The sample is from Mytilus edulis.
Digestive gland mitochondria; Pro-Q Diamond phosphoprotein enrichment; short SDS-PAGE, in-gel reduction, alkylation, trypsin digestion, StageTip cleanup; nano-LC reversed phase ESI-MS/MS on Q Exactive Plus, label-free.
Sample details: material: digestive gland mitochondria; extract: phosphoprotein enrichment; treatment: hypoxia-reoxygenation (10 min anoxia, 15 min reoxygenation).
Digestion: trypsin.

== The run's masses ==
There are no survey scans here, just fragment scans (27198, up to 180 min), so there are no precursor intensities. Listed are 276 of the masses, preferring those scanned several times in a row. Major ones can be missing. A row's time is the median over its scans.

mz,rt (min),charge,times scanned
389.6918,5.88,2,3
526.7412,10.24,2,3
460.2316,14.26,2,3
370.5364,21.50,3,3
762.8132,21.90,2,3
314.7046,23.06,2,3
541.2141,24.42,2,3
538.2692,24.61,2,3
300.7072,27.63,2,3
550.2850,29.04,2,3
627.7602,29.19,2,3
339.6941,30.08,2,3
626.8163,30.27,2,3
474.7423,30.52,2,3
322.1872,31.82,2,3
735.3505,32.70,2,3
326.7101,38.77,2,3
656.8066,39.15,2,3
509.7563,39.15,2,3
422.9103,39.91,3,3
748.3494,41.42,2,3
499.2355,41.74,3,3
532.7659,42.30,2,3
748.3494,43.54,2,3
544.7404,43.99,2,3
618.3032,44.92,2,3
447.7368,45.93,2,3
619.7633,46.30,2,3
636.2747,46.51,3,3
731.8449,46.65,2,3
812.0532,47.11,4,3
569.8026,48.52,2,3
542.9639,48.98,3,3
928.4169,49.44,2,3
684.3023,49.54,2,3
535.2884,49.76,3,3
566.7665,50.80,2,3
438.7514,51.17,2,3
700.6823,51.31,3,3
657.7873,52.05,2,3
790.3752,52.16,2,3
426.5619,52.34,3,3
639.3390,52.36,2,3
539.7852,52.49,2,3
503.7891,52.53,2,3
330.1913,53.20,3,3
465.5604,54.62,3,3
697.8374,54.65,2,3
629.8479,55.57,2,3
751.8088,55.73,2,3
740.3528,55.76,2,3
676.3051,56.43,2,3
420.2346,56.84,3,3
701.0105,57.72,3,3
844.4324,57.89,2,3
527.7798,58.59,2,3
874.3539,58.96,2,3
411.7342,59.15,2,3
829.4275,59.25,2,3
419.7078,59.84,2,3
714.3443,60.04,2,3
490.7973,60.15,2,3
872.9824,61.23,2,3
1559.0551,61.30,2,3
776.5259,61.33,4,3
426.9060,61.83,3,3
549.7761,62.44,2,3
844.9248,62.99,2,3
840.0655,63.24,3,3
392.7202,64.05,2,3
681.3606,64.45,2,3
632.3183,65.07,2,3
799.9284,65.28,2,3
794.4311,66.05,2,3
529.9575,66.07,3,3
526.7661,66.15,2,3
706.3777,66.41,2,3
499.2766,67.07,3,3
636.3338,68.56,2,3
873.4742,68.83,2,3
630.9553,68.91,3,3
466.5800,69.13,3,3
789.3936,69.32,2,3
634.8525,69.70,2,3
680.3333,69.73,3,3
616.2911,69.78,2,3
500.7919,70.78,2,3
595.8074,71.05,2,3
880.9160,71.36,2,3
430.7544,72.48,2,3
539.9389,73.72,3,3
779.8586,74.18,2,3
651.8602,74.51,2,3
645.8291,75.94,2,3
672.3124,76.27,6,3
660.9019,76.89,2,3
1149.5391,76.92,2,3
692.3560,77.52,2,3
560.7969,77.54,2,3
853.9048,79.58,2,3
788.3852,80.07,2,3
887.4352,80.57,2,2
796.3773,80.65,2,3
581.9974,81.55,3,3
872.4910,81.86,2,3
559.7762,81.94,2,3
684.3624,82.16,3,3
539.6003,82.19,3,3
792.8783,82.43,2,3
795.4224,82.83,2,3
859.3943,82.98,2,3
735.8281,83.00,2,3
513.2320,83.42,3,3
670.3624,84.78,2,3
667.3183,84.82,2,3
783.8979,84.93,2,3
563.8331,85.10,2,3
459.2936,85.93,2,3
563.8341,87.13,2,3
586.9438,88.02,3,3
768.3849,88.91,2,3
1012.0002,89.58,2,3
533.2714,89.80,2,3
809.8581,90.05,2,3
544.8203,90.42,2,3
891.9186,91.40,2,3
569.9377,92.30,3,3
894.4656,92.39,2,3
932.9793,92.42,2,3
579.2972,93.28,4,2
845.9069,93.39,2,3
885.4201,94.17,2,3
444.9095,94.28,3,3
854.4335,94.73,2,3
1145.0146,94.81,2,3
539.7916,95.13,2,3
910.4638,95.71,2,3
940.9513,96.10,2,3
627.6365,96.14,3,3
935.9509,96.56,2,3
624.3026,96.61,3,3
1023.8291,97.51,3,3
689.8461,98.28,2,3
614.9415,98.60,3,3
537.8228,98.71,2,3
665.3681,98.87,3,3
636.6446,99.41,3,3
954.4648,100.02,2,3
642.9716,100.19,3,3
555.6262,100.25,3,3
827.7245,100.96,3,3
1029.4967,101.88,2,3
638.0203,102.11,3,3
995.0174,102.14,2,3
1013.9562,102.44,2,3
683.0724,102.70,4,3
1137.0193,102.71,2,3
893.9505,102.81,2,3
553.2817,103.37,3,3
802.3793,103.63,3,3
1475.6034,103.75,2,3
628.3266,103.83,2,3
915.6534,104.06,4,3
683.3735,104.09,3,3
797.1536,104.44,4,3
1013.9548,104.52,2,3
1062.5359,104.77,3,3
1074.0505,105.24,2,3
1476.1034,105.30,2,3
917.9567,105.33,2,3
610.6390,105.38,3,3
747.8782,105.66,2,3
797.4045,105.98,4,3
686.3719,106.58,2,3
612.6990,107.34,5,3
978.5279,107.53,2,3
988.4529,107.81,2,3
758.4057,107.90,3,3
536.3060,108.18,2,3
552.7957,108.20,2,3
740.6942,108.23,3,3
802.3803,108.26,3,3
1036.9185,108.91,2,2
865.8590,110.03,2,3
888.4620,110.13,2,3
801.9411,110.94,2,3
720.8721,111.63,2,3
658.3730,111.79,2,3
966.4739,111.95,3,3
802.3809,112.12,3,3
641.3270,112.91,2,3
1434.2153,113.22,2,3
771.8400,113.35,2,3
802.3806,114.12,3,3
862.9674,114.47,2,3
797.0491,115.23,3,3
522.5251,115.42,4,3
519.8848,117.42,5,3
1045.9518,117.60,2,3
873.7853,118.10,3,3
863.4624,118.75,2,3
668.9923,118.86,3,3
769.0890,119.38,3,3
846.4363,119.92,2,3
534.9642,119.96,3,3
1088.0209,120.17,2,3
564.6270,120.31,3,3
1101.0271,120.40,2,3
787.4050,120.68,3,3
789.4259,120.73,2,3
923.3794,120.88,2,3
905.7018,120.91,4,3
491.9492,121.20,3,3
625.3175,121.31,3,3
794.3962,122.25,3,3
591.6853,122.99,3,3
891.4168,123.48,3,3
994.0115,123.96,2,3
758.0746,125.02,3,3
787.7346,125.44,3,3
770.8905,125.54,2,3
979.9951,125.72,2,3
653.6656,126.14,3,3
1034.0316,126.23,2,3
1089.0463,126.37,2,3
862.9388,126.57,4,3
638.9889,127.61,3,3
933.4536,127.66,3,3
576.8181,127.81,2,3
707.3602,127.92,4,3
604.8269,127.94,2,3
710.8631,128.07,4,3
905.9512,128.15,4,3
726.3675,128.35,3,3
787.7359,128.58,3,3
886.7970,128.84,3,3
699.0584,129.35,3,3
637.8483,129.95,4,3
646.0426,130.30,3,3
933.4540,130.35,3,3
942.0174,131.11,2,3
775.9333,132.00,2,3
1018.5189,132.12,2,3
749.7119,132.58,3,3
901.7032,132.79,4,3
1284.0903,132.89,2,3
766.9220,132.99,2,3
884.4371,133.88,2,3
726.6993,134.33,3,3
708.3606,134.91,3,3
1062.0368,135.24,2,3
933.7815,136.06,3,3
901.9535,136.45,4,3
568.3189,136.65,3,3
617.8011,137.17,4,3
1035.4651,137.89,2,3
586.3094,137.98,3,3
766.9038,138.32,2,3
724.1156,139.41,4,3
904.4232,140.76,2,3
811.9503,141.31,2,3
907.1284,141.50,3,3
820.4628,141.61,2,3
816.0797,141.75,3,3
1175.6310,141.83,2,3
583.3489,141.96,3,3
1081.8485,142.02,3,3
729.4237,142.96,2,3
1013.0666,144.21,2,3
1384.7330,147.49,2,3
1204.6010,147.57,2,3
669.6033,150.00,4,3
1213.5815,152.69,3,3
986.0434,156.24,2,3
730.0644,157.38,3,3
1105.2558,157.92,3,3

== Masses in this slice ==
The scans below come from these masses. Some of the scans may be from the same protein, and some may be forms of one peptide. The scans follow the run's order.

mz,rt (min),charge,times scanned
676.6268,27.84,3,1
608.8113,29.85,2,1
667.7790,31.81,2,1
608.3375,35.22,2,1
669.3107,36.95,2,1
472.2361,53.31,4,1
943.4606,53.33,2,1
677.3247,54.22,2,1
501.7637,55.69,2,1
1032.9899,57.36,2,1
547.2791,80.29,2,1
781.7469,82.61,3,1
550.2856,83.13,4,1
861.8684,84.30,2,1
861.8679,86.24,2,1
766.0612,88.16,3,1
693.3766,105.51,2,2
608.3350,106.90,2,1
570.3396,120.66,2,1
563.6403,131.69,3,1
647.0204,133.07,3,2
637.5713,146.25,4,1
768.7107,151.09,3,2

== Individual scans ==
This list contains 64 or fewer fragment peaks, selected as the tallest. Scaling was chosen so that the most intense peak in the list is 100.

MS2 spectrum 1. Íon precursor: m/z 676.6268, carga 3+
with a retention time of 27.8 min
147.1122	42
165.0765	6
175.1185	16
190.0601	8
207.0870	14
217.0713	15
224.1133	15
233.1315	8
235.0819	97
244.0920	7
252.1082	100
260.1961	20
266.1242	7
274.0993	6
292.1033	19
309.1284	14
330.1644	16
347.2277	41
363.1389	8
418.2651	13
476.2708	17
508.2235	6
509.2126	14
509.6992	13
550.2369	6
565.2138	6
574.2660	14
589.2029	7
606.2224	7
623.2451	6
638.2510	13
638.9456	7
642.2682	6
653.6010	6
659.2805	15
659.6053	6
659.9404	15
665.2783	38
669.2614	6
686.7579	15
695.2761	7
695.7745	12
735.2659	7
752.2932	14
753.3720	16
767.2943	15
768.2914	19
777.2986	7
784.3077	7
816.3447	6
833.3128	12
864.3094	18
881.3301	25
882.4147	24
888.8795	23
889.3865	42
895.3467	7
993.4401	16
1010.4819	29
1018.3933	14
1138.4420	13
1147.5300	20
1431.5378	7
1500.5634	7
Proposed peptide: NHGAQDEEHQENYESIK (99%)
From: IRS-type PTB domain-containing protein (MEDL_20994, A0A8S3RFC9)
Labelled peaks:
147.1122,y1
260.1961,y2
347.2277,y3
476.2708,y4
753.3720,y6
882.4147,y7
1010.4819,y8
1147.5300,y9
574.2660,y9^2
888.8795,y15^2
252.1082,b2
309.1284,b3
508.2235,b5
623.2451,b6
752.2932,b7
881.3301,b8
1018.3933,b9
509.6992,b9^2
638.2510,b11^2
695.2761,b12^2
993.4401,y8-NH3
816.3447,y13-NH3^2
235.0819,b2-NH3
292.1033,b3-NH3
363.1389,b4-NH3
606.2224,b6-NH3
735.2659,b7-NH3
864.3094,b8-NH3
565.2138,b10-NH3^2
686.7579,b12-NH3^2
768.2914,b13-NH3^2
224.1133,a2
244.0920,internal-QD
266.1242,internal-HQ
330.1644,internal-ESI
889.3865,y15^2 iso1

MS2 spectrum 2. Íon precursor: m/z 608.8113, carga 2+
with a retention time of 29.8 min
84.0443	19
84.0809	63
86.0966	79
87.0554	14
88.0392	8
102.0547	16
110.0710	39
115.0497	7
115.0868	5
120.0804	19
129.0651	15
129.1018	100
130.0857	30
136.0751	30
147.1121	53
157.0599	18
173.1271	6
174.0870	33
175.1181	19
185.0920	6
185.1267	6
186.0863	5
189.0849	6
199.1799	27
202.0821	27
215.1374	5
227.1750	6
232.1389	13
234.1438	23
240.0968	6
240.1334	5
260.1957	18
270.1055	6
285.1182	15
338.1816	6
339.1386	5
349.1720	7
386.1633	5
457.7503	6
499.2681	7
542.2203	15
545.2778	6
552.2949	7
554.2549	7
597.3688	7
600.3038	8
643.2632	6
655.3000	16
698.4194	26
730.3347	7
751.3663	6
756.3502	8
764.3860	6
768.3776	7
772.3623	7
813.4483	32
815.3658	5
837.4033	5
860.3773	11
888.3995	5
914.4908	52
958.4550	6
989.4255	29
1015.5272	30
Proposed peptide: NSTTDTSHILK (99%)
From: Phosphodiesterase (MEDL_48309, A0A8S3TX07)
Labelled peaks:
147.1121,y1
260.1957,y2
597.3688,y5
698.4194,y6
813.4483,y7
914.4908,y8
457.7503,y8^2
1015.5272,y9
202.0821,b2
129.1018,y1-H2O
130.0857,y1-NH3
499.2681,y9-H2O^2
285.1182,b3-H2O
386.1633,b4-H2O
87.0554,a1
174.0870,a2
600.3038,precursor-NH3^2
189.0849,internal-ST
199.1799,internal-IL-CO
227.1750,internal-IL
338.1816,internal-SHI
84.0809,Imm-K-NH3
86.0966,Imm-L/I
88.0392,Imm-D
110.0710,Imm-H

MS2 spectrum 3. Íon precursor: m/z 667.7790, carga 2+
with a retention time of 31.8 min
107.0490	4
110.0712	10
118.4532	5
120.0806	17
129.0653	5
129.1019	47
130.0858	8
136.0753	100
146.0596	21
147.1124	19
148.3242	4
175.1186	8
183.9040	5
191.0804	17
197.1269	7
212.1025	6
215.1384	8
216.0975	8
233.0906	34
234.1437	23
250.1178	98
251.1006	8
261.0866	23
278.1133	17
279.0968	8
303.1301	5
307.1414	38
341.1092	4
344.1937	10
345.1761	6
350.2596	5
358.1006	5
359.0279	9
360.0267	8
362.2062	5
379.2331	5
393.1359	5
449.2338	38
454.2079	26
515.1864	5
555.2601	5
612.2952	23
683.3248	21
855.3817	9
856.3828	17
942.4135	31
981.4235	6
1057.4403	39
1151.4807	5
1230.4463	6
Proposed peptide: NYDSGN[+0.9840]AYSQSK (98%)
From: RDH12 (MEDL_23964, A0A8S3RU06)
Labelled peaks:
147.1124,y1
234.1437,y2
362.2062,y3
449.2338,y4
612.2952,y5
855.3817,y8
942.4135,y9
1057.4403,y10
278.1133,b2
393.1359,b3
129.1019,y1-H2O
130.0858,y1-NH3
344.1937,y3-H2O
345.1761,y3-NH3
261.0866,b2-NH3
250.1178,a2
216.0975,internal-SQ
233.0906,internal-YS-H2O
251.1006,internal-YS
279.0968,internal-YD
303.1301,internal-SQS
136.0753,Imm-Y

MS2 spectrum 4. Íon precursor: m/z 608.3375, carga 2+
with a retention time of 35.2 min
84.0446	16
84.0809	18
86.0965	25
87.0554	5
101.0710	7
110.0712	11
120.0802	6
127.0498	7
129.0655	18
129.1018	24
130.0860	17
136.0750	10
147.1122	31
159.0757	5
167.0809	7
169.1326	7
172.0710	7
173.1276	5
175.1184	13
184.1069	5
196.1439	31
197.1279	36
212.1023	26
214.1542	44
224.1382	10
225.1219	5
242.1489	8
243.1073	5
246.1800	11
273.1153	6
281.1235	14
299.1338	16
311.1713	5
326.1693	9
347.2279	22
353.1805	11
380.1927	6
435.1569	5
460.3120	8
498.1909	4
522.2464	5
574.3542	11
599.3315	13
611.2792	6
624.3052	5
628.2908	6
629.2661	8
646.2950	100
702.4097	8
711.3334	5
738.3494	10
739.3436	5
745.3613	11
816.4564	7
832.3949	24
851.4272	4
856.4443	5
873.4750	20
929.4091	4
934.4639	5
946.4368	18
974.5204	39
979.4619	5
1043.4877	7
Proposed peptide: QITGNQNITVK (99%)
From: RDH12 (MEDL_23964, A0A8S3RU06)
Labelled peaks:
147.1122,y1
246.1800,y2
347.2279,y3
460.3120,y4
574.3542,y5
702.4097,y6
816.4564,y7
873.4750,y8
974.5204,y9
242.1489,b2
129.1018,y1-H2O
130.0860,y1-NH3
856.4443,y8-NH3
224.1382,b2-H2O
225.1219,b2-NH3
326.1693,b3-NH3
624.3052,b6-H2O
738.3494,b7-H2O
851.4272,b8-H2O
101.0710,a1
214.1542,a2
599.3315,precursor-H2O^2
84.0446,Imm-Q-NH3
84.0809,Imm-K-NH3
86.0965,Imm-L/I
87.0554,Imm-N

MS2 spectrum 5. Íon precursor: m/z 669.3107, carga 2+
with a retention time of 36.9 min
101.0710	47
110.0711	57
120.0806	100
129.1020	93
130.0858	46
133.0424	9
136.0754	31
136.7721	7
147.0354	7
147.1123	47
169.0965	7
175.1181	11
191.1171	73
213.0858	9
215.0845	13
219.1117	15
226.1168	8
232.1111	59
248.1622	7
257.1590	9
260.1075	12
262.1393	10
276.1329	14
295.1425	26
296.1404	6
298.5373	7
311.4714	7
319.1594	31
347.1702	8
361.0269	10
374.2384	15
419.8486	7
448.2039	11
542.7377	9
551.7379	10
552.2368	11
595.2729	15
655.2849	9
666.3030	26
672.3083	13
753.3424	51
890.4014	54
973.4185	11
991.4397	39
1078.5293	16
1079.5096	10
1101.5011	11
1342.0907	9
Proposed peptide: AFQTHSAFEGDK (99%)
From: Eukaryotic translation initiation factor 4E type 3-A,Eukaryotic translation initiation factor 4E type 3,Eukaryotic translation initiation factor 4E type 3-B (MEDL_7321, A0A8S3Q9E3)
Labelled peaks:
147.1123,y1
262.1393,y2
319.1594,y3
448.2039,y4
595.2729,y5
666.3030,y6
753.3424,y7
991.4397,y9
219.1117,b2
347.1702,b3
672.3083,b6
890.4014,b8
129.1020,y1-H2O
130.0858,y1-NH3
973.4185,y9-H2O
1101.5011,y10-H2O
551.7379,y10-NH3^2
655.2849,b6-NH3
191.1171,a2
276.1329,internal-FQ
101.0710,Imm-Q
110.0711,Imm-H
120.0806,Imm-F
552.2368,y10-NH3^2 iso1

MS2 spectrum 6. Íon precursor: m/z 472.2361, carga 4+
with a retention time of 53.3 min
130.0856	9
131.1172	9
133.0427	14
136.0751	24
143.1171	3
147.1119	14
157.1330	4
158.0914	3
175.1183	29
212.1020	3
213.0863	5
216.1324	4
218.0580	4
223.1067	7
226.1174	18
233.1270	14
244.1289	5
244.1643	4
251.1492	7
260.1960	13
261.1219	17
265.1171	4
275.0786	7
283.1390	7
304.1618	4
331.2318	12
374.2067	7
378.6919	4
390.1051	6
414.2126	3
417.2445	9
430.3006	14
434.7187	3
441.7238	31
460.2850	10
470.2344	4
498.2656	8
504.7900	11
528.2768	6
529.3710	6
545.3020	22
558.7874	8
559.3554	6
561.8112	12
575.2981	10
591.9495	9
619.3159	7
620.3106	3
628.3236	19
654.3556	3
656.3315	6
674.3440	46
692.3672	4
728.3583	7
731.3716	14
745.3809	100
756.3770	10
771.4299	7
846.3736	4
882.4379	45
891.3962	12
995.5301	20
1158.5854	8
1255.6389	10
Proposed peptide: IC[+57.0215]GGDKPYLHAEQLER (99%)
From: ATL (MEDL_2902, A0A8S3PUR0)
Labelled peaks:
175.1183,y1
304.1618,y2
417.2445,y3
545.3020,y4
674.3440,y5
745.3809,y6
882.4379,y7
441.7238,y7^2
995.5301,y8
498.2656,y8^2
1158.5854,y9
1255.6389,y10
628.3236,y10^2
692.3672,y11^2
891.3962,b8
158.0914,y1-NH3
528.2768,y4-NH3
656.3315,y5-H2O
728.3583,y6-NH3
619.3159,y10-H2O^2
216.1324,internal-DK-CO
218.0580,internal-C[+57.0215]G
233.1270,internal-PY-CO
244.1289,internal-DK
251.1492,internal-LH
261.1219,internal-PY
275.0786,internal-C[+57.0215]GG
374.2067,internal-PYL
390.1051,internal-C[+57.0215]GGD
414.2126,internal-YLH
133.0427,Imm-C(cam)
136.0751,Imm-Y

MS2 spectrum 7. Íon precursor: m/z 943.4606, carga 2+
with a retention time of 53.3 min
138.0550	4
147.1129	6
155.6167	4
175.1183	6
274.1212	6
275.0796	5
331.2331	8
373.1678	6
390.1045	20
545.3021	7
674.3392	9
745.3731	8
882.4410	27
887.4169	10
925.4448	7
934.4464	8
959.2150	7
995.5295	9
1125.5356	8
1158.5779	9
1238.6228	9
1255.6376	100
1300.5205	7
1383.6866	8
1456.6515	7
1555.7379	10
The same neutral mass as scan 6, in a different charge state and at about the same time. Recurring here: scan 6's y1, y4, y5, y6, y7, y8, y9 and y10.
Proposed peptide: IC[+57.0215]GGDKPYLHAEQLER (99%)
From: ATL (MEDL_2902, A0A8S3PUR0)
Labelled peaks:
175.1183,y1
545.3021,y4
674.3392,y5
745.3731,y6
882.4410,y7
995.5295,y8
1158.5779,y9
1255.6376,y10
274.1212,b2
1238.6228,y10-NH3
934.4464,precursor-H2O^2
275.0796,internal-C[+57.0215]GG
390.1045,internal-C[+57.0215]GGD

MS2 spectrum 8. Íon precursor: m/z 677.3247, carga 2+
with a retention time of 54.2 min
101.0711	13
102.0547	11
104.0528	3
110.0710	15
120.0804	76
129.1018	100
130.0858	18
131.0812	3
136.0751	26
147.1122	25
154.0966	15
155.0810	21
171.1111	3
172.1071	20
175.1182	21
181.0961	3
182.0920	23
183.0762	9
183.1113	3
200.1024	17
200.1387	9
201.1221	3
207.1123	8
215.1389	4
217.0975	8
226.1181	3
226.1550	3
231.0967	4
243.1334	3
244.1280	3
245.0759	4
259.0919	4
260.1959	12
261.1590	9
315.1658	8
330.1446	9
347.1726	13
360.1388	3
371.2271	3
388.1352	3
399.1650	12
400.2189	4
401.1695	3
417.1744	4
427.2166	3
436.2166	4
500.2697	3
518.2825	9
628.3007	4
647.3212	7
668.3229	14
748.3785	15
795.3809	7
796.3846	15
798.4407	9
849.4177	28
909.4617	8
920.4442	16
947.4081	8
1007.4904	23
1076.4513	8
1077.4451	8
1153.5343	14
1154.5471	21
Proposed peptide: QAFSATTEEEIK (90%)
From: 2-hydroxyacyl-CoA lyase 2 (MEDL_24594, A0A8S3RW58)
Labelled peaks:
147.1122,y1
260.1959,y2
518.2825,y4
647.3212,y5
748.3785,y6
849.4177,y7
920.4442,y8
1007.4904,y9
1154.5471,y10
200.1024,b2
347.1726,b3
129.1018,y1-H2O
130.0858,y1-NH3
371.2271,y3-H2O
500.2697,y4-H2O
182.0920,b2-H2O
183.0762,b2-NH3
330.1446,b3-NH3
417.1744,b4-NH3
947.4081,b9-H2O
1076.4513,b10-H2O
1077.4451,b10-NH3
101.0711,a1
172.1071,a2
668.3229,precursor-H2O^2
215.1389,internal-EI-CO
231.0967,internal-TE
243.1334,internal-EI
259.0919,internal-EE
360.1388,internal-TEE
388.1352,internal-EEE
102.0547,Imm-E
120.0804,Imm-F

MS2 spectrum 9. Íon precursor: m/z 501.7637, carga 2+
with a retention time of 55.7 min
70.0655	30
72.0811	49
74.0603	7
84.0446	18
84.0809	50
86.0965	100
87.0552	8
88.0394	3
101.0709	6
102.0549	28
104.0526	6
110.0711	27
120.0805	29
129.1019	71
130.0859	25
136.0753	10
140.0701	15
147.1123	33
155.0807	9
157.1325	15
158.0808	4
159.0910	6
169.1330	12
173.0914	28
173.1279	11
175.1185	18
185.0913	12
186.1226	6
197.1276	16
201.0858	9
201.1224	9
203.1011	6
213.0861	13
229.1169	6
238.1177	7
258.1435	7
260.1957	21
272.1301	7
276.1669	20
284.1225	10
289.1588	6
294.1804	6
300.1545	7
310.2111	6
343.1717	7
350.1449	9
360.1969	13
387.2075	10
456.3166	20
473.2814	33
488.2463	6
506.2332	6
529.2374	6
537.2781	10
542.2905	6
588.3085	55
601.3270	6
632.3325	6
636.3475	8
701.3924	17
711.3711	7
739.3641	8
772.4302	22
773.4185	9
Proposed peptide: ETAIDLANR (99%)
From: RDH12 (MEDL_23964, A0A8S3RU06)
Labelled peaks:
175.1185,y1
289.1588,y2
360.1969,y3
473.2814,y4
588.3085,y5
701.3924,y6
772.4302,y7
343.1717,y3-NH3
213.0861,b2-H2O
284.1225,b3-H2O
102.0549,a1
203.1011,a2
300.1545,internal-AID
74.0603,Imm-T
84.0446,Imm-E-H2O
86.0965,Imm-L/I
87.0552,Imm-N
88.0394,Imm-D

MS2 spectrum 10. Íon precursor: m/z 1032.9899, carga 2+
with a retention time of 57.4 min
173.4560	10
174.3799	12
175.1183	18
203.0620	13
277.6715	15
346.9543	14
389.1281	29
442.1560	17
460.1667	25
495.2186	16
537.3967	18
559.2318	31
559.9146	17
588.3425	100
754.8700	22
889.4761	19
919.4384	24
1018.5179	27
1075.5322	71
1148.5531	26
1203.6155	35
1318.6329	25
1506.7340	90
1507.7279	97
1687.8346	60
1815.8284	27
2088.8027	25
Proposed peptide: DSADAVSTDKGESVDAQELK (90%)
From: Coiled-coil domain-containing protein 151-like (MEDL_2942, A0A8S3PXI5)
Labelled peaks:
588.3425,y5
889.4761,y8
1018.5179,y9
1075.5322,y10
1203.6155,y11
1318.6329,y12
1506.7340,y14
389.1281,b4
460.1667,b5
559.2318,b6
442.1560,b5-H2O
1507.7279,y14 iso1

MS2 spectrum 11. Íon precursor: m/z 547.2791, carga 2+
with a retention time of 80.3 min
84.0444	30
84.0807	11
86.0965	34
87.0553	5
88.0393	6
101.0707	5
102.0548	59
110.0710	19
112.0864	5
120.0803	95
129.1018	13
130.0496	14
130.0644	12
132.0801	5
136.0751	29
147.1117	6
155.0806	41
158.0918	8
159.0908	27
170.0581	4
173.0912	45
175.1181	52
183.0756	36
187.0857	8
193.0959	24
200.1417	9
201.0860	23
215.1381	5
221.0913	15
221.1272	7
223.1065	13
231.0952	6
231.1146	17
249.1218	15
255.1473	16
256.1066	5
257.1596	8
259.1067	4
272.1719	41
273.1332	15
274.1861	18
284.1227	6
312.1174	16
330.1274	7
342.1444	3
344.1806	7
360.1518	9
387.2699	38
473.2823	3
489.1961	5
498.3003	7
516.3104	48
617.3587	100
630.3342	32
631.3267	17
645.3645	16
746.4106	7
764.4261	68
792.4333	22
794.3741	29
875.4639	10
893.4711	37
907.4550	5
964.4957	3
Proposed peptide: EAEFTELVR (99%)
From: 2-hydroxyacyl-CoA lyase 2 (MEDL_24594, A0A8S3RW58)
Labelled peaks:
175.1181,y1
274.1861,y2
387.2699,y3
516.3104,y4
617.3587,y5
764.4261,y6
893.4711,y7
201.0860,b2
330.1274,b3
158.0918,y1-NH3
257.1596,y2-NH3
498.3003,y4-H2O
746.4106,y6-H2O
875.4639,y7-H2O
183.0756,b2-H2O
312.1174,b3-H2O
102.0548,a1
173.0912,a2
221.1272,internal-FT-CO
231.0952,internal-TE
249.1218,internal-FT
344.1806,internal-TEL
84.0444,Imm-E-H2O
86.0965,Imm-L/I
112.0864,Imm-R-NH3
120.0803,Imm-F

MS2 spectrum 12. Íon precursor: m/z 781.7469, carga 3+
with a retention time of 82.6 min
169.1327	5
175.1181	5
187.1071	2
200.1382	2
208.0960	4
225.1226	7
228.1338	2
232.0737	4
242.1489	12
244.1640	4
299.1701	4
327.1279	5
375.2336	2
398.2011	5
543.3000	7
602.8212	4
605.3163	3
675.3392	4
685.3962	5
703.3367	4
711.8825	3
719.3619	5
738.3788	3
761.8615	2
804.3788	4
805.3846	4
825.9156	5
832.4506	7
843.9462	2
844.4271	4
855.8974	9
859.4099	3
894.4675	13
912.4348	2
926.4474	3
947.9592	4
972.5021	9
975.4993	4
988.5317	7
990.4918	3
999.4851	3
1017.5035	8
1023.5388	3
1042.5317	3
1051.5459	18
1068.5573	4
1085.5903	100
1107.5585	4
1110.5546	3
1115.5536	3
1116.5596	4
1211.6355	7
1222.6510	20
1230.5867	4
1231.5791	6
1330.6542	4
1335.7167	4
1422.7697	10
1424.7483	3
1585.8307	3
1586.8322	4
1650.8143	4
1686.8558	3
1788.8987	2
Proposed peptide: LQGTGVTTYSLHPGVINTELSR (99%)
From: RDH12 (MEDL_23964, A0A8S3RU06)
Labelled peaks:
175.1181,y1
375.2336,y3
605.3163,y5
719.3619,y6
832.4506,y7
988.5317,y9
1085.5903,y10
543.3000,y10^2
1222.6510,y11
1335.7167,y12
1422.7697,y13
711.8825,y13^2
1585.8307,y14
1686.8558,y15
843.9462,y15^2
894.4675,y16^2
972.5021,y18^2
1051.5459,y20^2
242.1489,b2
299.1701,b3
1068.5573,y10-NH3
602.8212,y11-H2O^2
1042.5317,y20-H2O^2
225.1226,b2-NH3
990.4918,b10-H2O
200.1382,internal-IN-CO
228.1338,internal-IN
1586.8322,y14 iso1

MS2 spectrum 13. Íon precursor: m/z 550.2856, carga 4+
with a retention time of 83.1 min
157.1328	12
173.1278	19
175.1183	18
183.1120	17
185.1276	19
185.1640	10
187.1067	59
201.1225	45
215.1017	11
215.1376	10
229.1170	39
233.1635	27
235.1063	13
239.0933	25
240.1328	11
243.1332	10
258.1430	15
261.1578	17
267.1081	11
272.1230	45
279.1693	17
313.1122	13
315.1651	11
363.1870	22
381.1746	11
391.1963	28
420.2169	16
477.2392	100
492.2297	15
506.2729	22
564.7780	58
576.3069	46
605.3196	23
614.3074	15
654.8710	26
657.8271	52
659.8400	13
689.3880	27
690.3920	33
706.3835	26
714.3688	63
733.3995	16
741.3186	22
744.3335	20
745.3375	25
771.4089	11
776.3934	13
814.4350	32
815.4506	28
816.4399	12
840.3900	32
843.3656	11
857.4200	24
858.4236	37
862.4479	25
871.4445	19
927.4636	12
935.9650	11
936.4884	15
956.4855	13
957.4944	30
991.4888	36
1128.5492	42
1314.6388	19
Proposed peptide: IDVENSLLSVHEEKIESEK (99%)
From: Large ribosomal subunit protein mL46 (MEDL_8385, A0A8S3QBV8)
Labelled peaks:
363.1870,y3
492.2297,y4
605.3196,y5
733.3995,y6
862.4479,y7
991.4888,y8
1128.5492,y9
564.7780,y9^2
614.3074,y10^2
1314.6388,y11
657.8271,y11^2
714.3688,y12^2
814.4350,y14^2
871.4445,y15^2
935.9650,y16^2
229.1170,b2
258.1430,y2-H2O
927.4636,y16-NH3^2
659.8400,b12-H2O^2
201.1225,a2
315.1651,internal-NSL
Likely also present: KEEIDEIVLVGGSTR [z=3] - y1 175.1183, y4 420.2169, y5 477.2392, y6 576.3069, y7 689.3880, b6 744.3335, b7 857.4200, b8 956.4855

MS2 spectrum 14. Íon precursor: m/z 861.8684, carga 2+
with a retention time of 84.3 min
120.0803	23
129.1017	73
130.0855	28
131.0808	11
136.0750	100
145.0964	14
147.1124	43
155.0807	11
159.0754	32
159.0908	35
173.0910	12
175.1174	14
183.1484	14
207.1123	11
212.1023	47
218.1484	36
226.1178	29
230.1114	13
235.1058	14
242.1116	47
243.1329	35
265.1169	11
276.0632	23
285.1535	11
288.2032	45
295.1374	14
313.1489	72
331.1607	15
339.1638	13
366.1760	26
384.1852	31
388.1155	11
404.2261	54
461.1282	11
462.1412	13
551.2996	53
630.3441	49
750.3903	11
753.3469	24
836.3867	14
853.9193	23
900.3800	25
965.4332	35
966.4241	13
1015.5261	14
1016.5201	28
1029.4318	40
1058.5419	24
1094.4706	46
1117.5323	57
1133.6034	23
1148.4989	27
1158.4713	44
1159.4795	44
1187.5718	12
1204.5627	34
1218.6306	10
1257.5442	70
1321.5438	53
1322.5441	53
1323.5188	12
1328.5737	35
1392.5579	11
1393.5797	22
Proposed peptide: ASATAYEEM[+15.9949]SDFWAK (99%)
From: SDHC (MEDL_22697, A0A8S3RNN9)
Labelled peaks:
147.1124,y1
218.1484,y2
404.2261,y3
551.2996,y4
753.3469,y6
900.3800,y7
1029.4318,y8
1158.4713,y9
1321.5438,y10
1392.5579,y11
159.0754,b2
230.1114,b3
331.1607,b4
129.1017,y1-H2O
130.0855,y1-NH3
836.3867,y7-CH4SO
965.4332,y8-CH4SO
1094.4706,y9-CH4SO
1328.5737,y11-CH4SO
212.1023,b3-H2O
313.1489,b4-H2O
384.1852,b5-H2O
131.0808,a2
145.0964,internal-AT-CO
155.0807,internal-AT-H2O
173.0910,internal-AT
207.1123,internal-AY-CO
235.1058,internal-AY
120.0803,Imm-F
136.0750,Imm-Y
159.0908,Imm-W
1159.4795,y9 iso1
1322.5441,y10 iso1

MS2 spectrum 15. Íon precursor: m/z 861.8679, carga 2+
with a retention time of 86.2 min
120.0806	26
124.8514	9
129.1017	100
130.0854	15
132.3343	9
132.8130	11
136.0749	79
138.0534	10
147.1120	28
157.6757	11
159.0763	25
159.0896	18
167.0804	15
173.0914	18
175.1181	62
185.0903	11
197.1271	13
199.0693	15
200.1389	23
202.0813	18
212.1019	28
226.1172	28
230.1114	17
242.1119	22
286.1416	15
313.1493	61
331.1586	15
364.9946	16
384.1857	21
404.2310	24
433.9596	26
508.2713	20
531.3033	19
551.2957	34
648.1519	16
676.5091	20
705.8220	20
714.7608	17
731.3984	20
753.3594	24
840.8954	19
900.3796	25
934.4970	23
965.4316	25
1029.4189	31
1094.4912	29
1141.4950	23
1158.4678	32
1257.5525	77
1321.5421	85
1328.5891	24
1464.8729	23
The same precursor as scan 14, but 2 min later. Shared peaks include that scan's y1, y3, y4, y6, y7, y8, y9 and y10.
Proposed peptide: ASATAYEEM[+15.9949]SDFWAK (99%)
From: SDHC (MEDL_22697, A0A8S3RNN9)
Labelled peaks:
147.1120,y1
404.2310,y3
551.2957,y4
753.3594,y6
900.3796,y7
1029.4189,y8
1158.4678,y9
1321.5421,y10
159.0763,b2
230.1114,b3
331.1586,b4
129.1017,y1-H2O
130.0854,y1-NH3
200.1389,y2-H2O
965.4316,y8-CH4SO
212.1019,b3-H2O
313.1493,b4-H2O
384.1857,b5-H2O
173.0914,internal-AT
120.0806,Imm-F
136.0749,Imm-Y
159.0896,Imm-W

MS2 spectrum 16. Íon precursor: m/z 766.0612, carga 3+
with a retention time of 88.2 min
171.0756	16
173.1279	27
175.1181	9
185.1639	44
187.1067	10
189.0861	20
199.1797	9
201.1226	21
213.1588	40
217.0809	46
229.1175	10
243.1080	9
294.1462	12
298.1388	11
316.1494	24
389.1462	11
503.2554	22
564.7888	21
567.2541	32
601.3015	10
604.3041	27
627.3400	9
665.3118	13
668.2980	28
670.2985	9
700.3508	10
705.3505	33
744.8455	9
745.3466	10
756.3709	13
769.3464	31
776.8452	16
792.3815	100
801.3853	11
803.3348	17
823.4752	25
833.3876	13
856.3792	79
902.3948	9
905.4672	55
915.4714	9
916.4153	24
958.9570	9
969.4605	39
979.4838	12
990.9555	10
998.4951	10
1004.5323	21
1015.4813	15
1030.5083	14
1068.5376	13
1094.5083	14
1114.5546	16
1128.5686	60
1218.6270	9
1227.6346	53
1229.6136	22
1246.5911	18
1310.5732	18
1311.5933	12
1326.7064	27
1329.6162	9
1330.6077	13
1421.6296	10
Proposed peptide: VLIDC[+57.0215]LGNKDVVISTTGM[+15.9949]TSR with an M+1 precursor (99%)
From: 2-hydroxyacyl-CoA lyase 2 (MEDL_24594, A0A8S3RW58)
Labelled peaks:
175.1181,y1
567.2541,y5
668.2980,y6
769.3464,y7
856.3792,y8
969.4605,y9
1068.5376,y10
213.1588,b2
601.3015,b5
1128.5686,b10
564.7888,b10^2
1227.6346,b11
1326.7064,b12
503.2554,y5-CH4SO
604.3041,y6-CH4SO
705.3505,y7-CH4SO
792.3815,y8-CH4SO
905.4672,y9-CH4SO
1004.5323,y10-CH4SO
1218.6270,y12-CH4SO
185.1639,a2
389.1462,internal-IDC[+57.0215]

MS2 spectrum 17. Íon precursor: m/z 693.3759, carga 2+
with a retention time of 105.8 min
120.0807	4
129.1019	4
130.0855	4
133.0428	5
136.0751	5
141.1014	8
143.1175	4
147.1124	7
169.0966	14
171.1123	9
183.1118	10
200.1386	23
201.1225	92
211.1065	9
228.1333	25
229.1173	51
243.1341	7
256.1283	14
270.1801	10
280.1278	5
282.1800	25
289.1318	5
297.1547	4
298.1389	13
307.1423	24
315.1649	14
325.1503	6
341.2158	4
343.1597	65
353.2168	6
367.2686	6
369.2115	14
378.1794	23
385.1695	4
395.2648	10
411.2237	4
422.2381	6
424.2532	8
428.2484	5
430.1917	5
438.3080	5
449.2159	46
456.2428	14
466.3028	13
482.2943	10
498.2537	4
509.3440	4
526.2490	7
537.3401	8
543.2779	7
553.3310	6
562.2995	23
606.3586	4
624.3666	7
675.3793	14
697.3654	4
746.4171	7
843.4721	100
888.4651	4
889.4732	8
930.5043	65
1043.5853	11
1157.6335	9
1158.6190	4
Proposed peptide: DLNLSPALIAAC[+57.0215]K (99%)
From: SDHC (MEDL_22697, A0A8S3RNN9)
Labelled peaks:
147.1124,y1
307.1423,y2
378.1794,y3
449.2159,y4
562.2995,y5
675.3793,y6
746.4171,y7
843.4721,y8
422.2381,y8^2
930.5043,y9
1043.5853,y10
1157.6335,y11
229.1173,b2
343.1597,b3
456.2428,b4
543.2779,b5
129.1019,y1-H2O
130.0855,y1-NH3
289.1318,y2-H2O
211.1065,b2-H2O
325.1503,b3-H2O
526.2490,b5-NH3
201.1225,a2
315.1649,a3
428.2484,a4
141.1014,internal-PA-CO
169.0966,internal-PA
200.1386,internal-LN-CO
228.1333,internal-LN
256.1283,internal-SPA
282.1800,internal-PAL
341.2158,internal-LNL
369.2115,internal-LSPA
395.2648,internal-PALI
466.3028,internal-PALIA
537.3401,internal-PALIAA
133.0428,Imm-C(cam)

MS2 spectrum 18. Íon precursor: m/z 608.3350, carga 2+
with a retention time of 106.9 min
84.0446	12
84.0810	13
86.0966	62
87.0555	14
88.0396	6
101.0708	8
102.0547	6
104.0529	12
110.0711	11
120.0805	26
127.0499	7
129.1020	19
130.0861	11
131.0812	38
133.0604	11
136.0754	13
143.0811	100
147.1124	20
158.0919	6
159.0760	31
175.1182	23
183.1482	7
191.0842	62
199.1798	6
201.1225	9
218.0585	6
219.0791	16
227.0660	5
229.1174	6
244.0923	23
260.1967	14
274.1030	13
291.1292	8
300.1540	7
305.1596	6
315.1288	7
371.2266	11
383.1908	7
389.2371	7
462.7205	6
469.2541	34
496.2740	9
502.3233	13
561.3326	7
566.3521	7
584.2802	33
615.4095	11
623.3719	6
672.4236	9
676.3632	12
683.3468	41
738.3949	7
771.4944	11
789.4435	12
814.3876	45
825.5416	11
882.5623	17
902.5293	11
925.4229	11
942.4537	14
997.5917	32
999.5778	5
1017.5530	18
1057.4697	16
Proposed peptide: SMDGPLLLEIK (99%)
From: 2-hydroxyacyl-CoA lyase 2 (MEDL_24594, A0A8S3RW58)
Labelled peaks:
147.1124,y1
260.1967,y2
389.2371,y3
502.3233,y4
615.4095,y5
825.5416,y7
882.5623,y8
997.5917,y9
219.0791,b2
129.1020,y1-H2O
130.0861,y1-NH3
371.2266,y3-H2O
191.0842,a2
383.1908,internal-DGPL
566.3521,internal-PLLLE
84.0446,Imm-E-H2O
84.0810,Imm-K-NH3
86.0966,Imm-L/I
88.0396,Imm-D
102.0547,Imm-E
104.0529,Imm-M

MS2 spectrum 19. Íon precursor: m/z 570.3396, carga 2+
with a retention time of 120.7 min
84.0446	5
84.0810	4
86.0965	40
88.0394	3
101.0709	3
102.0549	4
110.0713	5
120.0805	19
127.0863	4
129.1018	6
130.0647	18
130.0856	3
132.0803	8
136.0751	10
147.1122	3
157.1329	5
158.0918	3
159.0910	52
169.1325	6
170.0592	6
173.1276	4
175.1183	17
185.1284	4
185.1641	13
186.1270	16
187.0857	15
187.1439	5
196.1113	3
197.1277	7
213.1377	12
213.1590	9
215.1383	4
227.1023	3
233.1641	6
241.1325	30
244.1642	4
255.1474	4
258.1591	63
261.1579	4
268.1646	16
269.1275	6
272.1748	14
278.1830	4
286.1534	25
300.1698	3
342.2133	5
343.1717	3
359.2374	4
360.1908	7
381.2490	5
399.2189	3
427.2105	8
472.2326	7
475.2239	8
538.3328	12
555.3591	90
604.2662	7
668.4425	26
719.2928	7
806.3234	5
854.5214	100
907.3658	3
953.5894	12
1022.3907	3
Proposed peptide: WVWIPVAIR (99%)
From: SLC29A1_2_3 (MEDL_45621, A0A8S3THK0)
Labelled peaks:
175.1183,y1
359.2374,y3
555.3591,y5
278.1830,y5^2
668.4425,y6
854.5214,y7
953.5894,y8
286.1534,b2
472.2326,b3
158.0918,y1-NH3
342.2133,y3-NH3
538.3328,y5-NH3
258.1591,a2
157.1329,internal-AI-CO
169.1325,internal-PV-CO
185.1284,internal-AI
197.1277,internal-PV
268.1646,internal-PVA
272.1748,internal-WI-CO
300.1698,internal-WI
381.2490,internal-IPVA
86.0965,Imm-L/I
159.0910,Imm-W

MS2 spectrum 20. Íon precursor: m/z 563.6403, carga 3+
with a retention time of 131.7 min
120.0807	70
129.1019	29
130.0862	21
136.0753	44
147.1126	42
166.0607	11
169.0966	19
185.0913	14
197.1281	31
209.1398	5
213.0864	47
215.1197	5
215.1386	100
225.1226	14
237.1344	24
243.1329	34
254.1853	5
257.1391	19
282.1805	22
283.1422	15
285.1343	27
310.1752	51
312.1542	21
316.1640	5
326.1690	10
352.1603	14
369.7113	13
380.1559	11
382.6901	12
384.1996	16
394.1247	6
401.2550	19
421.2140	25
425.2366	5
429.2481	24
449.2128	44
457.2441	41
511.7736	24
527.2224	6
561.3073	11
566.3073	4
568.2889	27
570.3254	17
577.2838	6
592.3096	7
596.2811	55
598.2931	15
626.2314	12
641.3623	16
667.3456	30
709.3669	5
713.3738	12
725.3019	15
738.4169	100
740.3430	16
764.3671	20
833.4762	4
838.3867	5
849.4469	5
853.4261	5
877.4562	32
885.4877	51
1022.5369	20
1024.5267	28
Proposed peptide: ELLPDVHFPAIFYK (99%)
From: Eukaryotic translation initiation factor 4E type 3-A,Eukaryotic translation initiation factor 4E type 3,Eukaryotic translation initiation factor 4E type 3-B (MEDL_7321, A0A8S3Q9E3)
Labelled peaks:
147.1126,y1
310.1752,y2
457.2441,y3
570.3254,y4
641.3623,y5
738.4169,y6
369.7113,y6^2
885.4877,y7
1022.5369,y8
511.7736,y8^2
561.3073,y9^2
667.3456,y11^2
243.1329,b2
568.2889,b5
129.1019,y1-H2O
130.0862,y1-NH3
225.1226,b2-H2O
215.1386,a2
169.0966,internal-PA
185.0913,internal-PD-CO
209.1398,internal-VH-CO
213.0864,internal-PD
237.1344,internal-VH
257.1391,internal-HF-CO
282.1805,internal-PAI
285.1343,internal-HF
312.1542,internal-PDV
316.1640,internal-FPA
326.1690,internal-LPD
352.1603,internal-DVH
384.1996,internal-VHF
425.2366,internal-LPDV
429.2481,internal-FPAI
449.2128,internal-PDVH
592.3096,internal-PAIFY
596.2811,internal-PDVHF
120.0807,Imm-F
136.0753,Imm-Y

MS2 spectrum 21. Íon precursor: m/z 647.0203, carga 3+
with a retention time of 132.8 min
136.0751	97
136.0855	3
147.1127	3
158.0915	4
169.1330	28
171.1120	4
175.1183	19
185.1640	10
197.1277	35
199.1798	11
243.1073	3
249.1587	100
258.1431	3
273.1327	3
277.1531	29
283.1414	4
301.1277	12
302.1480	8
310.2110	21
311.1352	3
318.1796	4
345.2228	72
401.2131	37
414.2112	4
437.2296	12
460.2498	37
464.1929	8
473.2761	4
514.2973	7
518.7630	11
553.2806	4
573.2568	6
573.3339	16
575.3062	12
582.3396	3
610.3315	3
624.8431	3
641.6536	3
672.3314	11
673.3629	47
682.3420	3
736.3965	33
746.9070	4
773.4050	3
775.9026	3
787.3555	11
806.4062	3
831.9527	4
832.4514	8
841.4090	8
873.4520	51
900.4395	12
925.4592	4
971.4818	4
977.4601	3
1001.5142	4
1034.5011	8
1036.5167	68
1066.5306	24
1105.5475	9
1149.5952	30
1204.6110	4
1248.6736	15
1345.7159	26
Proposed peptide: YILGFPVIYHYIN[+0.9840]GIR (99%)
From: SDHC (MEDL_22697, A0A8S3RNN9)
Labelled peaks:
175.1183,y1
345.2228,y3
460.2498,y4
573.3339,y5
736.3965,y6
873.4520,y7
437.2296,y7^2
1036.5167,y8
518.7630,y8^2
1149.5952,y9
575.3062,y9^2
1248.6736,y10
624.8431,y10^2
1345.7159,y11
673.3629,y11^2
746.9070,y12^2
831.9527,y14^2
277.1531,b2
158.0915,y1-NH3
249.1587,a2
169.1330,internal-PV-CO
171.1120,internal-LG
197.1277,internal-PV
273.1327,internal-YH-CO
301.1277,internal-YH
302.1480,internal-GFP
310.2110,internal-PVI
318.1796,internal-LGF
414.2112,internal-IYH
464.1929,internal-YHY
473.2761,internal-PVIY
610.3315,internal-PVIYH
136.0751,Imm-Y
832.4514,y14^2 iso1

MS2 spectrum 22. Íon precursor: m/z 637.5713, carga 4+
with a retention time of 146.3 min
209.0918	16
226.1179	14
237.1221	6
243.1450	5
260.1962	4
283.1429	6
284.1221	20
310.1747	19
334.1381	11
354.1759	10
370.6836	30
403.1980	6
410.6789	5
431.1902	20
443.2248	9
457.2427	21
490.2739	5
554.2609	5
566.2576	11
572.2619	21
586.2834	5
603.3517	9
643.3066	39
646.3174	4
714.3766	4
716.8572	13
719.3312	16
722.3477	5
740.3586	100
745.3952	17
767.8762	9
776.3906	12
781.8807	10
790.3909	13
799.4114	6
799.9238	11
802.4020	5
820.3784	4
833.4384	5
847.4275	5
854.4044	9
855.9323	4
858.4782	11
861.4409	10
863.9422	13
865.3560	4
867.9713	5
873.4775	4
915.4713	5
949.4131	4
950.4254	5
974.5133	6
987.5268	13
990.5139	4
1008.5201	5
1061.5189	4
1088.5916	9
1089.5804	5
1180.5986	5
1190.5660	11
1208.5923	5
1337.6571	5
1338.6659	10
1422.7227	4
Proposed peptide: NKEAEFTELVRDFLNPGEFYK with an M+1 precursor (99%)
From: 2-hydroxyacyl-CoA lyase 2 (MEDL_24594, A0A8S3RW58)
Labelled peaks:
310.1747,y2
457.2427,y3
586.2834,y4
643.3066,y5
740.3586,y6
370.6836,y6^2
854.4044,y7
799.4114,y13^2
863.9422,y14^2
243.1450,b2
443.2248,b4
572.2619,b5
719.3312,b6
820.3784,b7
949.4131,b8
716.8572,b12^2
790.3909,b13^2
722.3477,y6-H2O
226.1179,b2-NH3
354.1759,b3-H2O
554.2609,b5-H2O
781.8807,b13-NH3^2
284.1221,internal-PGE
334.1381,internal-GEF
431.1902,internal-PGEF

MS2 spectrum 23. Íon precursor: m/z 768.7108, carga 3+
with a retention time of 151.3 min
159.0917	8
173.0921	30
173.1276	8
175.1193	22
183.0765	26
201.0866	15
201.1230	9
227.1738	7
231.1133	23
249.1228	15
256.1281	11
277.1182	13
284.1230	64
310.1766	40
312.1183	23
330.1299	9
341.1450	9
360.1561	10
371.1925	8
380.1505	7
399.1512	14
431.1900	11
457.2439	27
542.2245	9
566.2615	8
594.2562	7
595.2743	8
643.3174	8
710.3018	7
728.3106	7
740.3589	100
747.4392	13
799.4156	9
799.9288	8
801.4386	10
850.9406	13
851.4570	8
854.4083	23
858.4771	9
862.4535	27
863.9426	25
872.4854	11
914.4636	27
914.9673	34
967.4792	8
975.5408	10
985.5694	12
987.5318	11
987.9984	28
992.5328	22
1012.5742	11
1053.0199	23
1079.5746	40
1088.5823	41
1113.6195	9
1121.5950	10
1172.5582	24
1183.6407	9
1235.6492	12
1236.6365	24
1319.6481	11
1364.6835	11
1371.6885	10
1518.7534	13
Proposed peptide: EAEFTELVRDFLNPGEFYK (99%)
From: 2-hydroxyacyl-CoA lyase 2 (MEDL_24594, A0A8S3RW58)
Labelled peaks:
310.1766,y2
457.2439,y3
643.3174,y5
740.3589,y6
854.4083,y7
967.4792,y8
799.4156,y13^2
863.9426,y14^2
914.4636,y15^2
987.9984,y16^2
201.0866,b2
330.1299,b3
183.0765,b2-H2O
312.1183,b3-H2O
1172.5582,b10-H2O
173.0921,a2
284.1230,internal-PGE
431.1900,internal-PGEF
594.2562,internal-PGEFY
914.9673,y15^2 iso1

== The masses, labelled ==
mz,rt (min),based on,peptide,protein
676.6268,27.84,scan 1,NHGAQDEEHQENYESIK,IRS-type PTB domain-containing protein (A0A8S3RFC9)
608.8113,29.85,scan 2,NSTTDTSHILK,Phosphodiesterase (A0A8S3TX07)
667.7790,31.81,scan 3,NYDSGN[+0.9840]AYSQSK,RDH12 (A0A8S3RU06)
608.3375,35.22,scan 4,QITGNQNITVK,RDH12 (A0A8S3RU06)
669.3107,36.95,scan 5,AFQTHSAFEGDK,"Eukaryotic translation initiation factor 4E type 3-A,Eukaryotic translation initiation factor 4E type 3,Eukaryotic translation initiation factor 4E type 3-B (A0A8S3Q9E3)"
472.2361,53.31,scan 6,IC[+57.0215]GGDKPYLHAEQLER,ATL (A0A8S3PUR0)
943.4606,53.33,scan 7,IC[+57.0215]GGDKPYLHAEQLER,ATL (A0A8S3PUR0)
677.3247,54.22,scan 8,QAFSATTEEEIK,2-hydroxyacyl-CoA lyase 2 (A0A8S3RW58)
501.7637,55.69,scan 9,ETAIDLANR,RDH12 (A0A8S3RU06)
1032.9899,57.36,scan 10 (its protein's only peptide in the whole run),DSADAVSTDKGESVDAQELK,Coiled-coil domain-containing protein 151-like (A0A8S3PXI5) (rests on one peptide)
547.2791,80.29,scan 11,EAEFTELVR,2-hydroxyacyl-CoA lyase 2 (A0A8S3RW58)
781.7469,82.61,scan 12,LQGTGVTTYSLHPGVINTELSR,RDH12 (A0A8S3RU06)
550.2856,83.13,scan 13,IDVENSLLSVHEEKIESEK,Large ribosomal subunit protein mL46 (A0A8S3QBV8)
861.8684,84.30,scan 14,ASATAYEEM[+15.9949]SDFWAK,SDHC (A0A8S3RNN9)
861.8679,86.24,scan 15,ASATAYEEM[+15.9949]SDFWAK,SDHC (A0A8S3RNN9)
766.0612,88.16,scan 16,VLIDC[+57.0215]LGNKDVVISTTGM[+15.9949]TSR with an M+1 precursor,2-hydroxyacyl-CoA lyase 2 (A0A8S3RW58)
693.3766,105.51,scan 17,DLNLSPALIAAC[+57.0215]K,SDHC (A0A8S3RNN9)
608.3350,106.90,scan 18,SMDGPLLLEIK,2-hydroxyacyl-CoA lyase 2 (A0A8S3RW58)
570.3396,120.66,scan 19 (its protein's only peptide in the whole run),WVWIPVAIR,SLC29A1_2_3 (A0A8S3THK0) (rests on one peptide)
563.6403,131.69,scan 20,ELLPDVHFPAIFYK,"Eukaryotic translation initiation factor 4E type 3-A,Eukaryotic translation initiation factor 4E type 3,Eukaryotic translation initiation factor 4E type 3-B (A0A8S3Q9E3)"
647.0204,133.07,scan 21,YILGFPVIYHYIN[+0.9840]GIR,SDHC (A0A8S3RNN9)
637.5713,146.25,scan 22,NKEAEFTELVRDFLNPGEFYK with an M+1 precursor,2-hydroxyacyl-CoA lyase 2 (A0A8S3RW58)
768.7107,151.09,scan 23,EAEFTELVRDFLNPGEFYK,2-hydroxyacyl-CoA lyase 2 (A0A8S3RW58)

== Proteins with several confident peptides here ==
- Scans 3, 4, 9 and 12: 4 peptides of RDH12 (MEDL_23964, A0A8S3RU06). These scans cover residues 67-75, 98-108, 206-217 and 231-252 of its 329 residues.
- Scans 5 and 20: 2 peptides of Eukaryotic translation initiation factor 4E type 3-A,Eukaryotic translation initiation factor 4E type 3,Eukaryotic translation initiation factor 4E type 3-B (MEDL_7321, A0A8S3Q9E3). These scans cover residues 124-149 of its 156 residues.
- Scans 8, 11, 16, 18, 22 and 23: 6 peptides of 2-hydroxyacyl-CoA lyase 2 (MEDL_24594, A0A8S3RW58). These scans cover residues 70-90, 273-293, 401-412 and 420-430 of its 460 residues.
- Scans 14, 15, 17 and 21: 3 peptides of SDHC (MEDL_22697, A0A8S3RNN9). These scans cover residues 2-16 and 77-105 of its 222 residues.